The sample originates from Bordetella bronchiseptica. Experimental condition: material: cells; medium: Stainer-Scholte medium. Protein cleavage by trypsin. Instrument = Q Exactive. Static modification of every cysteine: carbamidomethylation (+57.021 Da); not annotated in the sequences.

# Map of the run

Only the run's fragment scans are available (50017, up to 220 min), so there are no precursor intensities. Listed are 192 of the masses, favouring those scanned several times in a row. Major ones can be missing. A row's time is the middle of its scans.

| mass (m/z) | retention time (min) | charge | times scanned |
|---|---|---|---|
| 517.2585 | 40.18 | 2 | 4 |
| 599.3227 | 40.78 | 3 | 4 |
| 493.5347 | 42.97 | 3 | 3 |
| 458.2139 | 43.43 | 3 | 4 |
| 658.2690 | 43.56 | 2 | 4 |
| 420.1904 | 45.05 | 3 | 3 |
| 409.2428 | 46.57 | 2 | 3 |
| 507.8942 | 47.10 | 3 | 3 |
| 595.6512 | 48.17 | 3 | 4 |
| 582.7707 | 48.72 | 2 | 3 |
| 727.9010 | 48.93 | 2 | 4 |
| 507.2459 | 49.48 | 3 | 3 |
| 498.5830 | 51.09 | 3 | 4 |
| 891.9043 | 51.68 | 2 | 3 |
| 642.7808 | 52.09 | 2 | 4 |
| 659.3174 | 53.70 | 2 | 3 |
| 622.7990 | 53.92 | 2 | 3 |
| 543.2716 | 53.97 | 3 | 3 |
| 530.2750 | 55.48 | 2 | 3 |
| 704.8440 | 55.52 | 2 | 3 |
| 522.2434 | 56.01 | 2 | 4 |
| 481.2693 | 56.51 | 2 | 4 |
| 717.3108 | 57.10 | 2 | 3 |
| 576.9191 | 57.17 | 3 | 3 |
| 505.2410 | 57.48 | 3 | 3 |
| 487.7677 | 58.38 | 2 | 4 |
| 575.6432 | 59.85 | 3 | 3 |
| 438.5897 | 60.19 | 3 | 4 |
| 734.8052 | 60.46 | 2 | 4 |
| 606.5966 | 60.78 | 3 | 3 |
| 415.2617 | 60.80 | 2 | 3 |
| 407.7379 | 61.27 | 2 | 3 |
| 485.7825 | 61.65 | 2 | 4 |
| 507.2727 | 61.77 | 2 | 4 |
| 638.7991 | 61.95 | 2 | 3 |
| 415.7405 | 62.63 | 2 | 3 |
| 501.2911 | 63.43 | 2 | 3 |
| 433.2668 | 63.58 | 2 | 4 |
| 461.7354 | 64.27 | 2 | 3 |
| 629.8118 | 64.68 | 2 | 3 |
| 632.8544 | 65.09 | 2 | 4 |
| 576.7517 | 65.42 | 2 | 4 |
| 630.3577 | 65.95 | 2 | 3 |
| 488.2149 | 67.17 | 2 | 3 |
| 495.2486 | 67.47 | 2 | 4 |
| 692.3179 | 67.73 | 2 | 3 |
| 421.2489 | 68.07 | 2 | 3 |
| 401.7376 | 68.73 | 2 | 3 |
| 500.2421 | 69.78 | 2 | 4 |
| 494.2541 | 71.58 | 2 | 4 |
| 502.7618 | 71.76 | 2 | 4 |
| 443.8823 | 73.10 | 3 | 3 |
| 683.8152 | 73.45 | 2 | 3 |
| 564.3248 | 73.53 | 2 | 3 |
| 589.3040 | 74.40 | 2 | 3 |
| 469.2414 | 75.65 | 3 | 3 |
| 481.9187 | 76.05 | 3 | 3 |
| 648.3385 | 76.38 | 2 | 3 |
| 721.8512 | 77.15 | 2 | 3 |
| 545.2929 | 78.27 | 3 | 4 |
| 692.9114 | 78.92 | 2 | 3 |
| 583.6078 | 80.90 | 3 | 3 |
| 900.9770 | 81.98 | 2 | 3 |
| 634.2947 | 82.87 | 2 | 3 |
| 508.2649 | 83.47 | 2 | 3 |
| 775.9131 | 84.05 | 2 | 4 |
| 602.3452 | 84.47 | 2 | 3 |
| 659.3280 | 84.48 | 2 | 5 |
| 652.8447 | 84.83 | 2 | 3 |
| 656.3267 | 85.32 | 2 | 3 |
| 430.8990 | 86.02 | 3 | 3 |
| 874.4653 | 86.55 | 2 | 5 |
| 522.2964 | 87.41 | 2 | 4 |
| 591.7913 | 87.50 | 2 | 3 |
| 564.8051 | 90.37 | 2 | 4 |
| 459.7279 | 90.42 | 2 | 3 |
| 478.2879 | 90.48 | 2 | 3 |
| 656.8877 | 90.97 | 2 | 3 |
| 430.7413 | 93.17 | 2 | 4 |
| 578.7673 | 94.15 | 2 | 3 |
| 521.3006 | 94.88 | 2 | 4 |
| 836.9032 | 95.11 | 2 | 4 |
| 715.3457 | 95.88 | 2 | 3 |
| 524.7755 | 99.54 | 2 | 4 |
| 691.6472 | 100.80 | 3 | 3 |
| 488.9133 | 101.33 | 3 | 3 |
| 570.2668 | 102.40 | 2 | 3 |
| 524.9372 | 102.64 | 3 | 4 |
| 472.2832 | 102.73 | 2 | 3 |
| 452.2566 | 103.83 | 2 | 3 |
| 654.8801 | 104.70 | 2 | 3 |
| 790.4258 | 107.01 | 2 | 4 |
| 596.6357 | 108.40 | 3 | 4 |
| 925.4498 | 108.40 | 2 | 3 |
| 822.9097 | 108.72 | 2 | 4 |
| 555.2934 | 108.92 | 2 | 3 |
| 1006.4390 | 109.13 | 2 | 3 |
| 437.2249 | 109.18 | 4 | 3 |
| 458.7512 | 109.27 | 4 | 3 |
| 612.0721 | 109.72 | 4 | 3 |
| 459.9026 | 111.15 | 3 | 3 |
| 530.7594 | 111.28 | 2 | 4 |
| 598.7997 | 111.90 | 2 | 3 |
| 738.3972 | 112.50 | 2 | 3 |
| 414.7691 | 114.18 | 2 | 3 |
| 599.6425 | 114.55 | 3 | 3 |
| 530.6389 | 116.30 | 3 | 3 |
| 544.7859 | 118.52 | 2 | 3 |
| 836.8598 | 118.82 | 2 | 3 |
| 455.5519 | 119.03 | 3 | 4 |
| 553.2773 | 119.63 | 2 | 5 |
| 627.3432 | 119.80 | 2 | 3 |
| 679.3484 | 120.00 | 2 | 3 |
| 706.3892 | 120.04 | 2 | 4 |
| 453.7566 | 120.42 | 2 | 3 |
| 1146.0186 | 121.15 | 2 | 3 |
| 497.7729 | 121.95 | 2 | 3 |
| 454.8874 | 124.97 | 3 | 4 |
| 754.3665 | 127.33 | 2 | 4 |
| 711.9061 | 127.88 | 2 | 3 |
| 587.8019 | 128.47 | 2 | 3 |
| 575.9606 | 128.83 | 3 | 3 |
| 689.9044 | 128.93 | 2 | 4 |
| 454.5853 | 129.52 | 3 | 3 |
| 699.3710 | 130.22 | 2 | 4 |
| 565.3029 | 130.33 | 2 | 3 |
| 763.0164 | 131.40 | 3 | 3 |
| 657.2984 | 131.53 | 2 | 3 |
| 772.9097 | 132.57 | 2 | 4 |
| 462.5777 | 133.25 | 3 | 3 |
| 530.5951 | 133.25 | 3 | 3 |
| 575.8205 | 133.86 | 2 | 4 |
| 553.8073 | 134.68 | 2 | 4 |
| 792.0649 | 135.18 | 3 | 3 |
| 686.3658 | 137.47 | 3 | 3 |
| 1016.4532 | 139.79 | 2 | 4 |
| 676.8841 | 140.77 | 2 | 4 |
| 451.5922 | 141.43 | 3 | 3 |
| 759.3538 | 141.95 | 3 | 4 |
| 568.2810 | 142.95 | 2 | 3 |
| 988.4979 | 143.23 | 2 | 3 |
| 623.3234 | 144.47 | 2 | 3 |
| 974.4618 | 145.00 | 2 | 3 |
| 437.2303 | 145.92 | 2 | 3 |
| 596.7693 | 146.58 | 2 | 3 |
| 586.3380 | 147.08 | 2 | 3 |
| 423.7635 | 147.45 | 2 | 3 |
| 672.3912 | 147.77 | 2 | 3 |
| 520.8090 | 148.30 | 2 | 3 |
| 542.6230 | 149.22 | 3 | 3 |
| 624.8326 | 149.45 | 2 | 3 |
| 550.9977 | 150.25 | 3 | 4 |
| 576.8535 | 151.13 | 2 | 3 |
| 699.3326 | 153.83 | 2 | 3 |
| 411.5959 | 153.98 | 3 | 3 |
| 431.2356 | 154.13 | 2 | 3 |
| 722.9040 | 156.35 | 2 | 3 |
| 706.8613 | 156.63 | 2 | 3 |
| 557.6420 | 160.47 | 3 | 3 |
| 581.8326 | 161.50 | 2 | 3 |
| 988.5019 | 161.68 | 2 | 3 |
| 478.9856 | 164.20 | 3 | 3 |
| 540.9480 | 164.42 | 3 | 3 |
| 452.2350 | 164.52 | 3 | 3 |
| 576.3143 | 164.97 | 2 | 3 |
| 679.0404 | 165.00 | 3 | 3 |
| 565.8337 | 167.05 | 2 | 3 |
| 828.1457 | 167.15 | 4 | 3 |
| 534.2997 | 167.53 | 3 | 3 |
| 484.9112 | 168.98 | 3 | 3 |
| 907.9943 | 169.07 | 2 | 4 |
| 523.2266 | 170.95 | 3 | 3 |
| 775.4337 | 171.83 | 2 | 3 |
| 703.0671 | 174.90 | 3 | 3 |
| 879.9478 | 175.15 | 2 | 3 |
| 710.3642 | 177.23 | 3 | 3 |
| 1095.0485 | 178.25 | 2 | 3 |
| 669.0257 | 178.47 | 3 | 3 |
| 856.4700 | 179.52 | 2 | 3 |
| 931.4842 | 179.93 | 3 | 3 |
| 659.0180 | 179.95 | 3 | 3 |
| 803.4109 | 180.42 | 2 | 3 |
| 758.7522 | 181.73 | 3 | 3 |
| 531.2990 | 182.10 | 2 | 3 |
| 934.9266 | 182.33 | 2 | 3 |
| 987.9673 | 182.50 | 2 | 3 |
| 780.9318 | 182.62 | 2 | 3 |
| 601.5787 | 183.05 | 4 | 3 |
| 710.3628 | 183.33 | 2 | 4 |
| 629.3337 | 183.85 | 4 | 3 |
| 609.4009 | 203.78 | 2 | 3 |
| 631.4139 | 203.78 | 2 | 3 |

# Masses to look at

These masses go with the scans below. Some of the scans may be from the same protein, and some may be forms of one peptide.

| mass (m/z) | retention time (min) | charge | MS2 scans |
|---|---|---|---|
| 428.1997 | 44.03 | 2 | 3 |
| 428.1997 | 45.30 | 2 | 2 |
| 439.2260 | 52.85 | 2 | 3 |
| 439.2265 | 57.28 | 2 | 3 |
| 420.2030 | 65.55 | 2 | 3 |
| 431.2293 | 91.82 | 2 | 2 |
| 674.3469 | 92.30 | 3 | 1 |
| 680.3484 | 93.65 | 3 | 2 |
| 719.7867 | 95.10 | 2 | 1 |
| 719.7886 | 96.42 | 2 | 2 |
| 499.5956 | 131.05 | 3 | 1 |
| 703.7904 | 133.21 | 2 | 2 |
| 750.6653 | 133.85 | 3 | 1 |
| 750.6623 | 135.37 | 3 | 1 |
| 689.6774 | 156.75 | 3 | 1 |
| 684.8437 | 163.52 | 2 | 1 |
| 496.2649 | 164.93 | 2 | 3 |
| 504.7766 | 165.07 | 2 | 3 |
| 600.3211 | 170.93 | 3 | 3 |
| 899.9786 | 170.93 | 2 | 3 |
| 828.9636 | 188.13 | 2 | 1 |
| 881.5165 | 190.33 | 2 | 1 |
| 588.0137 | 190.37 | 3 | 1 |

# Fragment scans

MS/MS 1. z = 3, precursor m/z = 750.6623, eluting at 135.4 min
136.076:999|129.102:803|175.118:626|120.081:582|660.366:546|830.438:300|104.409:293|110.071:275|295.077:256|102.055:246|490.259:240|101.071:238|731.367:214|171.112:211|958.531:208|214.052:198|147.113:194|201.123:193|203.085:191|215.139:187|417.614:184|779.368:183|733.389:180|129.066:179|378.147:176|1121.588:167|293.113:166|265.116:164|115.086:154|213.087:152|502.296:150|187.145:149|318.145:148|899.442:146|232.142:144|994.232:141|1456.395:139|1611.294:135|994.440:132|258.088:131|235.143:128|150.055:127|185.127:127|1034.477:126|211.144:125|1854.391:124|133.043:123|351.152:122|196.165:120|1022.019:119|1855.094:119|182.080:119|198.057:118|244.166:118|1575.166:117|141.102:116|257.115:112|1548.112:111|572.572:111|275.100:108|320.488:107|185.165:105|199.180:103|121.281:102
Top candidate: M(+15.99)M(+15.99)FATPCEEYKVNDVVER, fairly high
Protein: Citrate synthase (gltA, A0A0H3LSD2)
Identified fragments:
136.076,Y immonium
175.118,y1
120.081,F immonium
830.438,y7
295.077,b2
102.055,E immonium
731.367,y6
958.531,y8
378.147,b3-CH4SO
1121.588,y9
502.296,y4
133.043,C(cam) immonium

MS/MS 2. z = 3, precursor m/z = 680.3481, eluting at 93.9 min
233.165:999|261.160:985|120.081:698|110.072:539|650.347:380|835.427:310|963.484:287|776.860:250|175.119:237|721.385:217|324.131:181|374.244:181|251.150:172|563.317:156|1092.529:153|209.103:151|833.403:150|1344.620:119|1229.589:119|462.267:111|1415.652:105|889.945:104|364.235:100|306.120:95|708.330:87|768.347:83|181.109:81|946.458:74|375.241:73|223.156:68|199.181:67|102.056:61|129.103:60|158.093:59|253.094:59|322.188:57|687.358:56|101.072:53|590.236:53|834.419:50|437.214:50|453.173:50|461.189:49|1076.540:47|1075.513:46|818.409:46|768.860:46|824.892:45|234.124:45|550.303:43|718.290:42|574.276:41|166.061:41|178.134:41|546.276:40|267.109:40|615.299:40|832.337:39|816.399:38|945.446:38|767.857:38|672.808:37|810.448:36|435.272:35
Top candidate: IFILHADHEQNASTSTVR, high
Protein: Citrate synthase (gltA, A0A0H3LSD2)
Identified fragments:
233.165,a2
261.160,b2
120.081,F immonium
110.072,H immonium
650.347,y6
835.427,y8
963.484,y9
776.860,y14 2+
175.119,y1
721.385,y7
324.131,HAD internal
374.244,b3
251.150,LH internal
563.317,y5
1092.529,y10
209.103,HA internal
833.403,y15 2+
1344.620,y12
1229.589,y11
462.267,y4
1415.652,y13
889.945,y16 2+
364.235,ILH internal
708.330,y13 2+
768.347,y14-NH3 2+
181.109,HA-CO internal
946.458,y9-NH3
223.156,LH-CO internal
102.056,E immonium
158.093,y1-NH3
253.094,DH internal
322.188,LHA internal
101.072,Q immonium
437.214,LHAD internal
453.173,ADHE internal
461.189,HADH internal
1075.513,y10-NH3
818.409,y8-NH3
824.892,y15-NH3 2+
267.109,HE internal
615.299,y11 2+
767.857,y14-H2O 2+
672.808,y12 2+
810.448,b7
435.272,ILHA internal

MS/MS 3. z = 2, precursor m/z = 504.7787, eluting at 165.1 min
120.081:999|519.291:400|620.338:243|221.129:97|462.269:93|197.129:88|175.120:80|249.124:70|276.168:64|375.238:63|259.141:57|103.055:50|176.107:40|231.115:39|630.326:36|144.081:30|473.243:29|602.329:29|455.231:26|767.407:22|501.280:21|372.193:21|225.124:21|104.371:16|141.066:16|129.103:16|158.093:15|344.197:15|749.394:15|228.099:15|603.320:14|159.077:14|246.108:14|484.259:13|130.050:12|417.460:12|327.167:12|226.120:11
Top candidate: QLFTGSVTR, high
Protein: Citrate synthase (gltA, A0A0H3LSD2)
Identified fragments:
120.081,F immonium
519.291,y5
620.338,y6
221.129,FT-CO internal
462.269,y4
175.120,y1
249.124,FT internal
276.168,y2
375.238,y3
259.141,y2-NH3
231.115,FT-H2O internal
473.243,b4-NH3
602.329,y6-H2O
767.407,y7
501.280,y5-H2O
372.193,b3-NH3
225.124,b2-NH3
141.066,TG-H2O internal
158.093,y1-NH3
749.394,y7-H2O
228.099,TGS-H2O internal
159.077,TG internal
246.108,TGS internal

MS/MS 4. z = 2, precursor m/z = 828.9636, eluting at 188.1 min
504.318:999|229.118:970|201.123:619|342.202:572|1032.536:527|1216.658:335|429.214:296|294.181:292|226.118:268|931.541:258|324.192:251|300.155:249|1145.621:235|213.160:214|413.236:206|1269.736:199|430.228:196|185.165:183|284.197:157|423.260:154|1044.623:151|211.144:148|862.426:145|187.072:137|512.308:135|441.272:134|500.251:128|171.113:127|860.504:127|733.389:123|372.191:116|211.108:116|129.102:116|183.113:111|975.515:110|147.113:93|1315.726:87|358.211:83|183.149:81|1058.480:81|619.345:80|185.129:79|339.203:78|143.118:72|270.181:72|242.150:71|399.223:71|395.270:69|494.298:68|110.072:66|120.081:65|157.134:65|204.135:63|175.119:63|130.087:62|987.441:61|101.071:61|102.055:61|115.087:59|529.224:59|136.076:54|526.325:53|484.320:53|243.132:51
Top candidate: EVLVALGLENDPLFK, high
Protein: Citrate synthase (gltA, A0A0H3LSD2)
Identified fragments:
504.318,y4
229.118,b2
201.123,a2
342.202,b3
1032.536,y9
1216.658,y11
294.181,y2
324.192,b3-H2O
300.155,GLE internal
1145.621,y10
213.160,VL internal
185.165,VL-CO internal
284.197,LVA internal
423.260,b4-H2O
211.144,PL internal
862.426,y7
512.308,b5
441.272,b4
171.113,VA internal
733.389,y6
211.108,b2-H2O
129.102,y1-H2O
975.515,y8
147.113,y1
1315.726,y12
358.211,PLF internal
183.149,PL-CO internal
619.345,y5
185.129,AL internal
143.118,VA-CO internal
242.150,ALG internal
494.298,b5-H2O
120.081,F immonium
157.134,AL-CO internal
130.087,y1-NH3
102.055,a1
243.132,LE internal

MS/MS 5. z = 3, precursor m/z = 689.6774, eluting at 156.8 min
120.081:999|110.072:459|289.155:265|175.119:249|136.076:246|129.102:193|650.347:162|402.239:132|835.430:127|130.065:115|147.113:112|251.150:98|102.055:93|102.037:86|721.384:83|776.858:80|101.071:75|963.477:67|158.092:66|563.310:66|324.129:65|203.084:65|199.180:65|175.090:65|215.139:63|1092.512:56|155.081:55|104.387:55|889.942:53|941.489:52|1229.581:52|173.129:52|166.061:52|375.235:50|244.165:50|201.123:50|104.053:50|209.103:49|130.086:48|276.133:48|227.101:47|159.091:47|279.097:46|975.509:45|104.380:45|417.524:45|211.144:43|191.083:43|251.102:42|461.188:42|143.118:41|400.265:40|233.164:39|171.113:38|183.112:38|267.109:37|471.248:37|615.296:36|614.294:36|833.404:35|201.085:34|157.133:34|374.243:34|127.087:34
Against scan 2, this peptide measures about 27.99 Da heavier. Recurring here: scan 2's y7, y8, y9, y11, y11 2+, y14 2+, y15 2+ and y16 2+. Moved by the same mass: that scan's b2 to 289.155, b3 to 402.239.
Top candidate: (+27.99)-IFILHADHEQNASTSTVR, fairly high
Protein: Citrate synthase (gltA, A0A0H3LSD2)
Identified fragments:
120.081,F immonium
110.072,H immonium
289.155,b2
175.119,y1
650.347,y6
402.239,b3
835.430,y8
251.150,LH internal
102.055,E immonium
721.384,y7
776.858,y14 2+
101.071,Q immonium
963.477,y9
158.092,y1-NH3
563.310,y5
324.129,HAD internal
889.942,y16 2+
1229.581,y11
173.129,TV-CO internal
375.235,y3
201.123,TV internal
209.103,HA internal
975.509,b8
461.188,HADH internal
183.112,TV-H2O internal
267.109,HE internal
615.296,y11 2+
833.404,y15 2+
374.243,a3

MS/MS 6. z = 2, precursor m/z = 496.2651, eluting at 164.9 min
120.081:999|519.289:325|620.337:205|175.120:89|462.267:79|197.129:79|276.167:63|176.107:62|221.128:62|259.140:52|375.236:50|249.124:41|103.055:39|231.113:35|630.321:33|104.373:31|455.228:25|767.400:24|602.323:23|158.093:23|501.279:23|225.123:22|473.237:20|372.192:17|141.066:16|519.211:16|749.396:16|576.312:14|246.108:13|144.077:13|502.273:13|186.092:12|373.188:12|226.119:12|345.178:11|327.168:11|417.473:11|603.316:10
Relative to scan 3, this peptide measures about 17.03 Da lighter. Recurring here: scan 3's y1, y2, y3, y4, y5, y6 and y7.
Top candidate: (-17.03)-QLFTGSVTR, high
Protein: Citrate synthase (gltA, A0A0H3LSD2)
Identified fragments:
120.081,F immonium
519.289,y5
620.337,y6
175.120,y1
462.267,y4
197.129,a2
276.167,y2
221.128,FT-CO internal
259.140,y2-NH3
375.236,y3
249.124,FT internal
231.113,FT-H2O internal
455.228,b4-H2O
767.400,y7
602.323,y6-H2O
158.093,y1-NH3
501.279,y5-H2O
225.123,b2
473.237,b4
372.192,b3
749.396,y7-H2O
246.108,TGS internal
345.178,TGSV internal

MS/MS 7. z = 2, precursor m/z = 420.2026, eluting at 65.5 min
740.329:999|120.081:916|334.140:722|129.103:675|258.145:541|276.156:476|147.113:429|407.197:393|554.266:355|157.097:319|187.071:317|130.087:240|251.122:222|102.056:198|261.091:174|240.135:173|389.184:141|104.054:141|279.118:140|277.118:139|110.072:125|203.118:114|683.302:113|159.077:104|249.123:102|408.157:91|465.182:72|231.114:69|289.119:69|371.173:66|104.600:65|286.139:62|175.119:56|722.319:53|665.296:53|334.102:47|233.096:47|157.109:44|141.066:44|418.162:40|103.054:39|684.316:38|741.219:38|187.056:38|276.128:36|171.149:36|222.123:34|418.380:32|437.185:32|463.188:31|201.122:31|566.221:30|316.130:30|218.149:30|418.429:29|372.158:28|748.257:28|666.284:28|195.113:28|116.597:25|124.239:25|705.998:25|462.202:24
Top candidate: VGEFMEK, high
Protein: Citrate synthase (gltA, A0A0H3LSD2)
Identified fragments:
740.329,y6
120.081,F immonium
334.140,GEF internal
129.103,a2
258.145,a3
276.156,y2
147.113,y1
407.197,y3
554.266,y4
157.097,b2
187.071,GE internal
130.087,y1-NH3
251.122,FM-CO internal
102.056,E immonium
261.091,ME internal
389.184,y3-H2O
104.054,M immonium
279.118,FM internal
277.118,EF internal
683.302,y5
159.077,GE-CO internal
249.123,EF-CO internal
408.157,EFM internal
465.182,GEFM internal
286.139,b3
722.319,y6-H2O
665.296,y5-H2O
233.096,ME-CO internal
316.130,GEF-H2O internal
666.284,y5-NH3

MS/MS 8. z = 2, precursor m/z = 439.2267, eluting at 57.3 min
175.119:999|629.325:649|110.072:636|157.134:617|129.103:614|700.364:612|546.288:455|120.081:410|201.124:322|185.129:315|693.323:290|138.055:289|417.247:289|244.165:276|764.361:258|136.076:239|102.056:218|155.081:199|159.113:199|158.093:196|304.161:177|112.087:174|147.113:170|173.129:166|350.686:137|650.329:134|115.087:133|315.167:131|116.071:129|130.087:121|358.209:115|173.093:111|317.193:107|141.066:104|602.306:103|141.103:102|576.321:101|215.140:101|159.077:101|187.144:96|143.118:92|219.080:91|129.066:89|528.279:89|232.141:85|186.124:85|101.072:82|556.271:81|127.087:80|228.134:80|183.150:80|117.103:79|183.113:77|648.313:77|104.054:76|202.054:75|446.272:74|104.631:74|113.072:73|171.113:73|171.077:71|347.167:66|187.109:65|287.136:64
Top candidate: LAM(+15.99)ELER, high
Protein: Citrate synthase (gltA, A0A0H3LSD2)
Identified fragments:
175.119,y1
629.325,y5-CH4SO
157.134,a2
700.364,y6-CH4SO
546.288,y4
185.129,b2
693.323,y5
417.247,y3
764.361,y6
102.056,E immonium
158.093,y1-NH3
304.161,y2
112.087,R-NH3 immonium
315.167,y5-CH4SO 2+
528.279,y4-H2O
104.054,M immonium
347.167,y5 2+
287.136,y2-NH3

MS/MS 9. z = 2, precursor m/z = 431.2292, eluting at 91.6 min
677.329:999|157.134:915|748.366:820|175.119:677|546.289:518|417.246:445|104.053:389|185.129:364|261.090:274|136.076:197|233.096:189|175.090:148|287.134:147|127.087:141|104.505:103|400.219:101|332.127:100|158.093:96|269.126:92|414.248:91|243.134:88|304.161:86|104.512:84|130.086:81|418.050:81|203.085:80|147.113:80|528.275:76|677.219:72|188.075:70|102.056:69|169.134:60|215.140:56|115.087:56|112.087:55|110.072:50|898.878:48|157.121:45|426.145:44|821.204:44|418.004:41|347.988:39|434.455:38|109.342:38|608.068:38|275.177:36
Compared with scan 8, this peptide measures about 16.00 Da lighter. Recurring here: scan 8's b2, y1, y2, y3 and y4. Shifted by that mass: that scan's y5 to 677.329, y6 to 748.366.
Top candidate: LAMELER, high
Protein: Citrate synthase (gltA, A0A0H3LSD2)
Identified fragments:
677.329,y5
157.134,a2
748.366,y6
175.119,y1
546.289,y4
417.246,y3
104.053,M immonium
185.129,b2
261.090,ME internal
233.096,ME-CO internal
175.090,AM-CO internal
287.134,y2-NH3
400.219,y3-NH3
332.127,AME internal
158.093,y1-NH3
243.134,EL internal
304.161,y2
203.085,AM internal
528.275,y4-H2O
102.056,E immonium
215.140,EL-CO internal
112.087,R-NH3 immonium

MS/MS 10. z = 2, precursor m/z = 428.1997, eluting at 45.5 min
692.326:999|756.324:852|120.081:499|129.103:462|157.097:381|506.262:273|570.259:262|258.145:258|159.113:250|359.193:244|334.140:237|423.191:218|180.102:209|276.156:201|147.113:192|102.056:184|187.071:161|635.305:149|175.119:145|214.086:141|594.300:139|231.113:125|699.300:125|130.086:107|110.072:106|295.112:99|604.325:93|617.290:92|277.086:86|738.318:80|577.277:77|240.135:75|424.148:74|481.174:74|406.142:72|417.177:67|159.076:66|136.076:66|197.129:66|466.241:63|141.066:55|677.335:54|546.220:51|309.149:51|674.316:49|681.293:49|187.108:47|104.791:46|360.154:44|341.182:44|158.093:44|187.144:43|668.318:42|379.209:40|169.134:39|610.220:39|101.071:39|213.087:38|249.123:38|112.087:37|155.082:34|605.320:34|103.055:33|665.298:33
Compared with scan 7, this peptide measures about 15.99 Da heavier. Shared peaks include scan 7's b2, y1 and y2. Moved by the same mass: that scan's y3 to 423.191, y4 to 570.259, y5 to 699.300, y6 to 756.324.
Top candidate: VGEFM(+15.99)EK, high
Protein: Citrate synthase (gltA, A0A0H3LSD2)
Identified fragments:
692.326,y6-CH4SO
756.324,y6
120.081,F immonium
129.103,a2
157.097,b2
506.262,y4-CH4SO
570.259,y4
258.145,a3
359.193,y3-CH4SO
334.140,GEF internal
423.191,y3
276.156,y2
147.113,y1
102.056,E immonium
187.071,GE internal
635.305,y5-CH4SO
699.300,y5
130.086,y1-NH3
295.112,FM(+15.99) internal
277.086,M(+15.99)E internal
738.318,y6-H2O
481.174,GEFM(+15.99) internal
159.076,GE-CO internal
681.293,y5-H2O

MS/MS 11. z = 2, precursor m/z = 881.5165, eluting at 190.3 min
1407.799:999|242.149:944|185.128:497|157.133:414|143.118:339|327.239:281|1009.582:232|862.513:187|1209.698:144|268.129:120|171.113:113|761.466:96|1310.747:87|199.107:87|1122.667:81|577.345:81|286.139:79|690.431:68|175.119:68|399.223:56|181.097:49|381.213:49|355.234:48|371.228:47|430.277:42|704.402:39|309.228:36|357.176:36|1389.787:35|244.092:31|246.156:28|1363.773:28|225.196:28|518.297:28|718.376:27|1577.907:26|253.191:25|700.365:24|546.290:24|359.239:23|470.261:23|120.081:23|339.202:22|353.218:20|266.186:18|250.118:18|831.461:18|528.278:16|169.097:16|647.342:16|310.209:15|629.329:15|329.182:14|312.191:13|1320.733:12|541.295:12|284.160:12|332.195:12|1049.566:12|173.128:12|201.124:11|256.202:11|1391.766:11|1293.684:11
Top candidate: AIGIPTSLFTAIFALAR, high
Protein: Citrate synthase (gltA, A0A0H3LSD2)
Identified fragments:
1407.799,y13
242.149,b3
185.128,b2
157.133,a2
143.118,IG-CO internal
327.239,a4
1009.582,y9
862.513,y8
1209.698,y11
268.129,PTS-H2O internal
171.113,IG internal
761.466,y7
1310.747,y12
199.107,PT internal
1122.667,y10
577.345,y5
286.139,PTS internal
690.431,y6
175.119,y1
399.223,IPTS internal
181.097,PT-H2O internal
355.234,b4
430.277,y4
704.402,y13 2+
1389.787,y13-H2O
246.156,y2
1577.907,y15
546.290,PTSLF internal
359.239,y3
120.081,F immonium
647.342,PTSLFT internal
312.191,IPT internal
332.195,AIF internal
173.128,SL-CO internal
201.124,SL internal

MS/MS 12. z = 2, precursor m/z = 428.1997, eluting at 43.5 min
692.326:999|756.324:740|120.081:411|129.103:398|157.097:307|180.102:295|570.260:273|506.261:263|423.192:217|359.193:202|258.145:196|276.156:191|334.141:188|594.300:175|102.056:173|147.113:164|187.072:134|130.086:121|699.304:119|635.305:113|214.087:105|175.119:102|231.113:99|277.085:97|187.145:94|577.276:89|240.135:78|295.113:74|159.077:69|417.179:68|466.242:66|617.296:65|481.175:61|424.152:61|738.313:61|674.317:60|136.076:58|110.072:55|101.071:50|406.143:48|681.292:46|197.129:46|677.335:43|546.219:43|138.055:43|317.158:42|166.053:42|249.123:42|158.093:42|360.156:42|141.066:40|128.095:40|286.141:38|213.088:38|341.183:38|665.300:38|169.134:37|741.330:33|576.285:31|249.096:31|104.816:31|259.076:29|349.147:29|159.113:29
The same precursor as scan 10, but 2 min earlier. Shared peaks include that scan's b2, y1, y2, y3, y4, y5 and y6.
Top candidate: VGEFM(+15.99)EK, high
Protein: Citrate synthase (gltA, A0A0H3LSD2)
Identified fragments:
692.326,y6-CH4SO
756.324,y6
120.081,F immonium
129.103,a2
157.097,b2
570.260,y4
506.261,y4-CH4SO
423.192,y3
359.193,y3-CH4SO
258.145,a3
276.156,y2
334.141,GEF internal
102.056,E immonium
147.113,y1
187.072,GE internal
130.086,y1-NH3
699.304,y5
635.305,y5-CH4SO
277.085,M(+15.99)E internal
295.113,FM(+15.99) internal
159.077,GE-CO internal
481.175,GEFM(+15.99) internal
424.152,EFM(+15.99) internal
738.313,y6-H2O
406.143,EFM(+15.99)-H2O internal
681.292,y5-H2O
286.141,b3
259.076,M(+15.99)E-H2O internal

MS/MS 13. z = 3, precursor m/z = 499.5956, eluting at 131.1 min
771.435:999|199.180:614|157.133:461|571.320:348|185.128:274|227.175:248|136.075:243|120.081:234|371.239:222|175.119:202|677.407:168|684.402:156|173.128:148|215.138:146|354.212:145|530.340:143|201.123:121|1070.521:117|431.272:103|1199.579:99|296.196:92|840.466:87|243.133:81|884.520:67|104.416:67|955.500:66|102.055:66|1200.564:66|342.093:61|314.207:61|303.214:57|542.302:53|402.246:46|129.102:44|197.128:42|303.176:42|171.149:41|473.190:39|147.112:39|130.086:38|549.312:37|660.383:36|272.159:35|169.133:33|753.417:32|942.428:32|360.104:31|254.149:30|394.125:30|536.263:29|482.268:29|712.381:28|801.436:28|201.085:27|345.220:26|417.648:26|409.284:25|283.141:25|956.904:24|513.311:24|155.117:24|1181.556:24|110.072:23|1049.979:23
Top candidate: IALEDDYFVQRK, high
Protein: Citrate synthase (gltA, A0A0H3LSD2)
Identified fragments:
157.133,a2
185.128,b2
136.075,Y immonium
120.081,F immonium
677.407,y5
530.340,y4
1070.521,y8
431.272,y3
840.466,y6
955.500,y7
102.055,E immonium
342.093,EDD-H2O internal
303.214,y2
129.102,y1-H2O
473.190,LEDD internal
147.112,y1
130.086,y1-NH3
660.383,y5-NH3
360.104,EDD internal
394.125,DDY internal
513.311,y4-NH3
1181.556,y9-H2O
Probable second peptide in the scan: LLSLAEPVR (2+, m/z 499.31): y1 175.119, b2 227.175, b3 314.207, y3 371.239, y5 571.320, y6 684.402, y7 771.435, y8 884.520

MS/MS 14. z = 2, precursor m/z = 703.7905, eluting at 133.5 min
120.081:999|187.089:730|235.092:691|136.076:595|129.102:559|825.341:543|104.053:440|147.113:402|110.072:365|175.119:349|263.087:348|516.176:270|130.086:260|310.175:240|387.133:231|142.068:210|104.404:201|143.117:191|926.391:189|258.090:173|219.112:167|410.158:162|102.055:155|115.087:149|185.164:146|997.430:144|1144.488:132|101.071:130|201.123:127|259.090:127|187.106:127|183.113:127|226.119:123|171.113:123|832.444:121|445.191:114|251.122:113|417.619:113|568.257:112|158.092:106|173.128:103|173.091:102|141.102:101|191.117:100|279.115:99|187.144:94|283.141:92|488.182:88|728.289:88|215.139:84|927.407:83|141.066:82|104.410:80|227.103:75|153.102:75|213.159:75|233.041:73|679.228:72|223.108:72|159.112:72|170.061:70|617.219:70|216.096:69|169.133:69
Top candidate: MMFATPCEEYK, high
Protein: Citrate synthase (gltA, A0A0H3LSD2)
Identified fragments:
120.081,F immonium
235.092,a2
136.076,Y immonium
129.102,y1-H2O
825.341,y6
104.053,M immonium
147.113,y1
263.087,b2
516.176,PCEE internal
130.086,y1-NH3
310.175,y2
387.133,PCE internal
926.391,y7
258.090,PC internal
219.112,FA internal
410.158,b3
102.055,E immonium
997.430,y8
1144.488,y9
259.090,EE internal
251.122,MF-CO internal
568.257,y4
173.091,AT internal
191.117,FA-CO internal
279.115,MF internal
488.182,TPCE internal
728.289,y5

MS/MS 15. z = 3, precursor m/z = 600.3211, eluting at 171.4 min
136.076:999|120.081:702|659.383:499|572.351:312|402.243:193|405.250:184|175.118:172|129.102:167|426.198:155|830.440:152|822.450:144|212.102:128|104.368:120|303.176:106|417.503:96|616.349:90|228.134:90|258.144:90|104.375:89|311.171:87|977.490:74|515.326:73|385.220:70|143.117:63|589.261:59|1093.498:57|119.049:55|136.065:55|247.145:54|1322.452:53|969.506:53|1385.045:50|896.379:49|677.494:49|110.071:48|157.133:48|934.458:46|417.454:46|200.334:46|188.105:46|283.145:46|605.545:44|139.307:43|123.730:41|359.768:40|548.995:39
Top candidate: KLYPNVDFYSGIVQR, high
Protein: Citrate synthase (gltA, A0A0H3LSD2)
Identified fragments:
136.076,Y immonium
120.081,F immonium
659.383,y6
572.351,y5
402.243,y3
405.250,b3
175.118,y1
426.198,PNVD internal
830.440,b7
822.450,y7
212.102,PN internal
303.176,y2
616.349,b5
228.134,VQ internal
258.144,SGI internal
311.171,PNV internal
977.490,b8
515.326,y4
385.220,y3-NH3
969.506,y8

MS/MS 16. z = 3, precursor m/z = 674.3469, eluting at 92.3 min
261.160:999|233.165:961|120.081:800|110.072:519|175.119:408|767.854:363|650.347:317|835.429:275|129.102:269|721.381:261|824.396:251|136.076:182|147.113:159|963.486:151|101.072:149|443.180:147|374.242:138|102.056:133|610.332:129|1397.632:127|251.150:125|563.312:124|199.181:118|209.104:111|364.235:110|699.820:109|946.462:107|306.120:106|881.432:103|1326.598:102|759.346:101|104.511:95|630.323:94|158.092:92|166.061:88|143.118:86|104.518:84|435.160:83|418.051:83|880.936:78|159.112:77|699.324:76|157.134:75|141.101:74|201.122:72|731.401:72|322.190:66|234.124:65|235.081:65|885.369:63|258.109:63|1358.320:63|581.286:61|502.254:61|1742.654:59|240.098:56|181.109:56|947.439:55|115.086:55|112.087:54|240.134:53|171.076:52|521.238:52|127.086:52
Against scan 2, the neutral mass is about 18.00 Da lighter. Shared peaks include that scan's b2, b3, y1, y5, y6, y7, y8 and y9. Moved by the same mass, divided by the ion's charge: that scan's y12 to 1326.598, y13 to 1397.632, y13 2+ to 699.324, y14 2+ to 767.854, y15 2+ to 824.396.
Top candidate: IFILHAD(-18.01)HEQNASTSTVR, medium; alternatively IFILHADHE(-18.01)QNASTSTVR, very low
Protein: Citrate synthase (gltA, A0A0H3LSD2)
Identified fragments for the leading candidate:
261.160,b2
233.165,a2
120.081,F immonium
110.072,H immonium
175.119,y1
767.854,y14 2+
650.347,y6
835.429,y8
721.381,y7
824.396,y15 2+
963.486,y9
101.072,Q immonium
443.180,HAD(-18.01)H internal
374.242,b3
102.056,E immonium
1397.632,y13
251.150,LH internal
563.312,y5
209.104,HA internal
364.235,ILH internal
699.820,y13 2+ M+1
946.462,y9-NH3
306.120,HAD(-18.01) internal
881.432,y16 2+ M+1
1326.598,y12
759.346,y14-NH3 2+
158.092,y1-NH3
435.160,AD(-18.01)HE internal
880.936,y16 2+
699.324,y13 2+
201.122,TV internal
322.190,LHA internal
235.081,D(-18.01)H internal
258.109,EQ internal
240.098,EQ-H2O internal
181.109,HA-CO internal
112.087,R-NH3 immonium

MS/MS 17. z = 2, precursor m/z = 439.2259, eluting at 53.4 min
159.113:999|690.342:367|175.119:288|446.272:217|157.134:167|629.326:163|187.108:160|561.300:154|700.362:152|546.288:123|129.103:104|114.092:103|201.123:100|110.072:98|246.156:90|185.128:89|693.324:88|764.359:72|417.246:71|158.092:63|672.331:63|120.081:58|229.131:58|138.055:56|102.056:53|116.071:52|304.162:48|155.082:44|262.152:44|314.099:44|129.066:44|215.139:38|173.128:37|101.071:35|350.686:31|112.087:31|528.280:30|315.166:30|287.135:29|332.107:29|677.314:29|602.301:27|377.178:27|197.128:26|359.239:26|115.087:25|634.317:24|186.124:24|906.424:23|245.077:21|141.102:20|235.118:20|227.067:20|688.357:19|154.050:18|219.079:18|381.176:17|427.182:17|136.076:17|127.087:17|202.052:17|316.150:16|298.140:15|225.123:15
The same precursor as scan 8, but 4 min earlier. Shared peaks include that scan's b2, y1, y2, y3, y4, y5 and y6.
Top candidate: LAM(+15.99)ELER, high
Protein: Citrate synthase (gltA, A0A0H3LSD2)
Identified fragments:
175.119,y1
157.134,a2
629.326,y5-CH4SO
700.362,y6-CH4SO
546.288,y4
185.128,b2
693.324,y5
764.359,y6
417.246,y3
158.092,y1-NH3
102.056,E immonium
304.162,y2
112.087,R-NH3 immonium
528.280,y4-H2O
287.135,y2-NH3
Probable second peptide in the scan: SVEDSIAR (2+, m/z 438.72): b2 187.108, y2 246.156, b3 316.150, y3 359.239, y4 446.272, y5 561.300, y6 690.342

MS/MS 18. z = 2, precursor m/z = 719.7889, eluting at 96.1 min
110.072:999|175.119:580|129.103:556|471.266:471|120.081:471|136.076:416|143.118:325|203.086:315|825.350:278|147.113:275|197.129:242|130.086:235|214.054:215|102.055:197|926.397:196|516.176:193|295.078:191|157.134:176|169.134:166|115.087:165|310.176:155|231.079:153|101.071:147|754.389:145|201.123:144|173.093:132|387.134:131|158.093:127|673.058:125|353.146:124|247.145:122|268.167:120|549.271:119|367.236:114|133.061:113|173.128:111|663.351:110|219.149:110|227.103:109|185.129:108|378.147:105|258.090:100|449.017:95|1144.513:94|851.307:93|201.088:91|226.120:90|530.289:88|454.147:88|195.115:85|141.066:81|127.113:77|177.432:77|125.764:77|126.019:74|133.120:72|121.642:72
Against scan 14, this peptide measures about 32.00 Da heavier. The peaks in common include scan 14's y1, y2, y6, y7 and y9. Shifted by that mass: that scan's b2 to 295.078.
Top candidate: M(+15.99)M(+15.99)FATPCEEYK, high
Protein: Citrate synthase (gltA, A0A0H3LSD2)
Identified fragments:
129.103,y1-H2O
120.081,F immonium
136.076,Y immonium
825.350,y6
147.113,y1
130.086,y1-NH3
102.055,E immonium
926.397,y7
516.176,PCEE internal
295.078,b2
310.176,y2
231.079,b2-CH4SO
387.134,PCE internal
378.147,b3-CH4SO
1144.513,y9

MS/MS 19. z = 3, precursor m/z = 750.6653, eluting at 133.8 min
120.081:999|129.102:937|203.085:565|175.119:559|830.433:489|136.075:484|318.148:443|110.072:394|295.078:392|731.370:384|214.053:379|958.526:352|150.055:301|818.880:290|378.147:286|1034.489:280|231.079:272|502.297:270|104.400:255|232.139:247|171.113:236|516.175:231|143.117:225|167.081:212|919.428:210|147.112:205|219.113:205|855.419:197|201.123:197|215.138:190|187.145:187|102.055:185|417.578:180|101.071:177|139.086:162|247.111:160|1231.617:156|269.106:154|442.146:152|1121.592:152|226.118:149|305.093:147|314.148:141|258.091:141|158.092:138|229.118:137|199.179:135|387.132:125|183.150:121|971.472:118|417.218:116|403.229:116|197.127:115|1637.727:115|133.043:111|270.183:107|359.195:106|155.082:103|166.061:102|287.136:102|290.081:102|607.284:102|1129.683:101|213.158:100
Same precursor as scan 1, but 2 min earlier. The peaks in common include that scan's b2, y1, y4, y6, y7, y8 and y9.
Top candidate: M(+15.99)M(+15.99)FATPCEEYKVNDVVER, high
Protein: Citrate synthase (gltA, A0A0H3LSD2)
Identified fragments:
120.081,F immonium
175.119,y1
830.433,y7
136.075,Y immonium
295.078,b2
731.370,y6
958.526,y8
818.880,y13 2+
378.147,b3-CH4SO
231.079,b2-CH4SO
502.297,y4
516.175,PCEE internal
102.055,E immonium
442.146,b3
1121.592,y9
158.092,y1-NH3
387.132,PCE internal
403.229,y3
133.043,C(cam) immonium
287.136,y2-NH3

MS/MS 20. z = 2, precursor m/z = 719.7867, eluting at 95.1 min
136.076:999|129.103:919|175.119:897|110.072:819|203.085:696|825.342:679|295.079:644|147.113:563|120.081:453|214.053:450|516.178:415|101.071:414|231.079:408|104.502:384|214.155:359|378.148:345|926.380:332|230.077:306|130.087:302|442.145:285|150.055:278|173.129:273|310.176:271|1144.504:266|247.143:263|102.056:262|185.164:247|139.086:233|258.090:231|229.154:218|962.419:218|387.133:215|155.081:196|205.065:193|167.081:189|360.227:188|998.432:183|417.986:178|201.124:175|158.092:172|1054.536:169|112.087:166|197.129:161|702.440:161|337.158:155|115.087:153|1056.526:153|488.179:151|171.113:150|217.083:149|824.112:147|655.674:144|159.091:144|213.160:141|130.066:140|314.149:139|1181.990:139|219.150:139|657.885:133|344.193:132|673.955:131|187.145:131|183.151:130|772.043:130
The same precursor as scan 18. The peaks in common include that scan's b2, y1, y2, y6, y7 and y9.
Top candidate: M(+15.99)M(+15.99)FATPCEEYK, high
Protein: Citrate synthase (gltA, A0A0H3LSD2)
Identified fragments:
136.076,Y immonium
129.103,y1-H2O
825.342,y6
295.079,b2
147.113,y1
120.081,F immonium
516.178,PCEE internal
231.079,b2-CH4SO
378.148,b3-CH4SO
926.380,y7
130.087,y1-NH3
442.145,b3
310.176,y2
1144.504,y9
102.056,E immonium
387.133,PCE internal
488.179,TPCE internal

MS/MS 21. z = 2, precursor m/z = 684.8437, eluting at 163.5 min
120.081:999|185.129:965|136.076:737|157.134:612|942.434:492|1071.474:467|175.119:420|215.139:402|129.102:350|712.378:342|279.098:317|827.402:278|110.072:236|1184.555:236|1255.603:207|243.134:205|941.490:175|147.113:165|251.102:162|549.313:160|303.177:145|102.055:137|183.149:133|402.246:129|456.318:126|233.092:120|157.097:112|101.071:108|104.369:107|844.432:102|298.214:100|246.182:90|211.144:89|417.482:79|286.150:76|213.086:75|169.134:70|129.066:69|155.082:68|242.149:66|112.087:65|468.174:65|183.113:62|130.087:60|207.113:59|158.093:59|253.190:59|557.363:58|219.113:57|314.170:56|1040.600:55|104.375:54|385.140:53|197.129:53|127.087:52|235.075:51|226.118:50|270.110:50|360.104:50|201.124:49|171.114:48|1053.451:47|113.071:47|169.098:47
Against scan 13, the neutral mass is about 128.09 Da lighter. Recurring here: that scan's b2. Shifted by that mass: scan 13's y2 to 175.119 (y1 here), y3 to 303.177 (y2 here), y4 to 402.246 (y3 here), y5 to 549.313 (y4 here), y6 to 712.378 (y5 here).
Top candidate: IALEDDYFVQR, high
Protein: Citrate synthase (gltA, A0A0H3LSD2)
Identified fragments:
120.081,F immonium
185.129,b2
136.076,Y immonium
157.134,a2
942.434,y7
1071.474,y8
175.119,y1
215.139,LE-CO internal
712.378,y5
279.098,DY internal
827.402,y6
1184.555,y9
1255.603,y10
243.134,LE internal
251.102,DY-CO internal
549.313,y4
303.177,y2
102.055,E immonium
402.246,y3
101.071,Q immonium
298.214,b3
286.150,y2-NH3
112.087,R-NH3 immonium
158.093,y1-NH3
314.170,ALE internal
360.104,EDD internal
1053.451,y8-H2O

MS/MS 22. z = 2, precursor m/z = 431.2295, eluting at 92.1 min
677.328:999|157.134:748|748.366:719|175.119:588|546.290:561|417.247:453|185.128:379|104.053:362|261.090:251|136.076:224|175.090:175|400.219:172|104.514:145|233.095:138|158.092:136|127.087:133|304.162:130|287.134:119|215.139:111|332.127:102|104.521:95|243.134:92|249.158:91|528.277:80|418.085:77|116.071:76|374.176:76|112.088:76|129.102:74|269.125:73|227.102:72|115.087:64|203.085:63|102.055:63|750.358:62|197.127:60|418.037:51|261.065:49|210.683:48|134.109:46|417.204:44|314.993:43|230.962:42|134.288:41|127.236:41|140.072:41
The same precursor as scan 9. Shared peaks include scan 9's b2, y1, y2, y3, y4, y5 and y6.
Top candidate: LAMELER, high
Protein: Citrate synthase (gltA, A0A0H3LSD2)
Identified fragments:
677.328,y5
157.134,a2
748.366,y6
175.119,y1
546.290,y4
417.247,y3
185.128,b2
104.053,M immonium
261.090,ME internal
175.090,AM-CO internal
400.219,y3-NH3
233.095,ME-CO internal
158.092,y1-NH3
304.162,y2
287.134,y2-NH3
215.139,EL-CO internal
332.127,AME internal
243.134,EL internal
528.277,y4-H2O
374.176,MEL internal
112.088,R-NH3 immonium
203.085,AM internal
102.055,E immonium

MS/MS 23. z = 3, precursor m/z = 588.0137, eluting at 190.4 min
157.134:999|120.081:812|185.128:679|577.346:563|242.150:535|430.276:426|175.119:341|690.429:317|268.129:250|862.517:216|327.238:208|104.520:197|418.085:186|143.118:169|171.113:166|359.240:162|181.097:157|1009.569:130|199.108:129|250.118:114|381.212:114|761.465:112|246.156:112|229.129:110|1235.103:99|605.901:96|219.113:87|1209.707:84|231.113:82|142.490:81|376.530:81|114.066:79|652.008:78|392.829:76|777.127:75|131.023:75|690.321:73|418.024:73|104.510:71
Same neutral mass as scan 11, at another charge and at about the same time. The peaks in common include that scan's y2, y3, y4, y5, y6, y7, y8 and y11.
Top candidate: AIGIPTSLFTAIFALAR, high
Protein: Citrate synthase (gltA, A0A0H3LSD2)
Identified fragments:
157.134,a2
120.081,F immonium
185.128,b2
577.346,y5
242.150,b3
430.276,y4
175.119,y1
690.429,y6
862.517,y8
143.118,IG-CO internal
171.113,IG internal
359.240,y3
181.097,PT-H2O internal
199.108,PT internal
761.465,y7
246.156,y2
229.129,y2-NH3
219.113,FA internal
1209.707,y11

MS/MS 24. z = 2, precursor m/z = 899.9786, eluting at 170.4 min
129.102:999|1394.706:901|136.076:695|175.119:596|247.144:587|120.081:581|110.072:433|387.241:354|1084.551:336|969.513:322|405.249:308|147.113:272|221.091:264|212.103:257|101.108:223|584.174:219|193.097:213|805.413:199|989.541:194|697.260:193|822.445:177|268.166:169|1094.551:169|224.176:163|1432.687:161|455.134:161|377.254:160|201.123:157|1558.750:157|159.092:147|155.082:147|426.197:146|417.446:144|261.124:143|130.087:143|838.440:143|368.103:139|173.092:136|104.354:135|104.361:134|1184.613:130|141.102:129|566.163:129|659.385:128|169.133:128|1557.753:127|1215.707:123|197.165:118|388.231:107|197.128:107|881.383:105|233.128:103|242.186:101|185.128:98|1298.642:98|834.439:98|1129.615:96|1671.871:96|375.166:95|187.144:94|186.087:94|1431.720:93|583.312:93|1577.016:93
Same neutral mass as scan 15, in a different charge state. Shared peaks include scan 15's b3, y1, y6, y7 and y8.
Top candidate: KLYPNVDFYSGIVQR, high
Protein: Citrate synthase (gltA, A0A0H3LSD2)
Identified fragments:
1394.706,y12
136.076,Y immonium
175.119,y1
120.081,F immonium
387.241,b3-H2O
1084.551,y9
969.513,y8
405.249,b3
212.103,PN internal
101.108,a1
805.413,y7-NH3
822.445,y7
224.176,b2-H2O
377.254,a3
1558.750,y13 M+1
426.197,PNVD internal
261.124,YP internal
659.385,y6
1557.753,y13
233.128,YP-CO internal
242.186,b2
375.166,YPN internal

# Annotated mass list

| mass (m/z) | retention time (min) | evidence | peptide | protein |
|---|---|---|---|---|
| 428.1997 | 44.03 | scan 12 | VGEFM(+15.99)EK | gltA |
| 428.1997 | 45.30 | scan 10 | VGEFM(+15.99)EK | gltA |
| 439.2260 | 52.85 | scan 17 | LAM(+15.99)ELER | gltA |
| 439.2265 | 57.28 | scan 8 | LAM(+15.99)ELER | gltA |
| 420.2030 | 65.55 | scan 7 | VGEFMEK | gltA |
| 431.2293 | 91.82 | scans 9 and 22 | LAMELER | gltA |
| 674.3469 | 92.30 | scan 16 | IFILHAD(-18.01)HEQNASTSTVR (site uncertain) | gltA |
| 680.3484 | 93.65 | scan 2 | IFILHADHEQNASTSTVR | gltA |
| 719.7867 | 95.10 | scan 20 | M(+15.99)M(+15.99)FATPCEEYK | gltA |
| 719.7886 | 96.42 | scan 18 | M(+15.99)M(+15.99)FATPCEEYK | gltA |
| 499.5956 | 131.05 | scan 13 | IALEDDYFVQRK | gltA |
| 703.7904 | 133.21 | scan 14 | MMFATPCEEYK | gltA |
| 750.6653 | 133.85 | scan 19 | M(+15.99)M(+15.99)FATPCEEYKVNDVVER | gltA |
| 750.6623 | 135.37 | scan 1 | M(+15.99)M(+15.99)FATPCEEYKVNDVVER | gltA |
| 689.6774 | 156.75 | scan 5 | (+27.99)-IFILHADHEQNASTSTVR | gltA |
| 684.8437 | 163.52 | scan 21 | IALEDDYFVQR | gltA |
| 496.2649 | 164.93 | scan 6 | (-17.03)-QLFTGSVTR | gltA |
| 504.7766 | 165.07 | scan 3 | QLFTGSVTR | gltA |
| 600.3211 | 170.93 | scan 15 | KLYPNVDFYSGIVQR | gltA |
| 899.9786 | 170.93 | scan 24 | KLYPNVDFYSGIVQR | gltA |
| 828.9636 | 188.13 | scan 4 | EVLVALGLENDPLFK | gltA |
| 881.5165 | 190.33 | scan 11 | AIGIPTSLFTAIFALAR | gltA |
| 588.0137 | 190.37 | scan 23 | AIGIPTSLFTAIFALAR | gltA |

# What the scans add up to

- Scans 1, 2, 3, 4, 5, 6, 7, 8, 9, 10, 11, 12, 13, 14, 15, 16, 17, 18, 19, 20, 21, 22, 23 and 24: 11 peptides of Citrate synthase (gltA, A0A0H3LSD2). These scans cover residues 205-222, 227-244, 292-298, 332-396 and 420-428 of its 436 residues.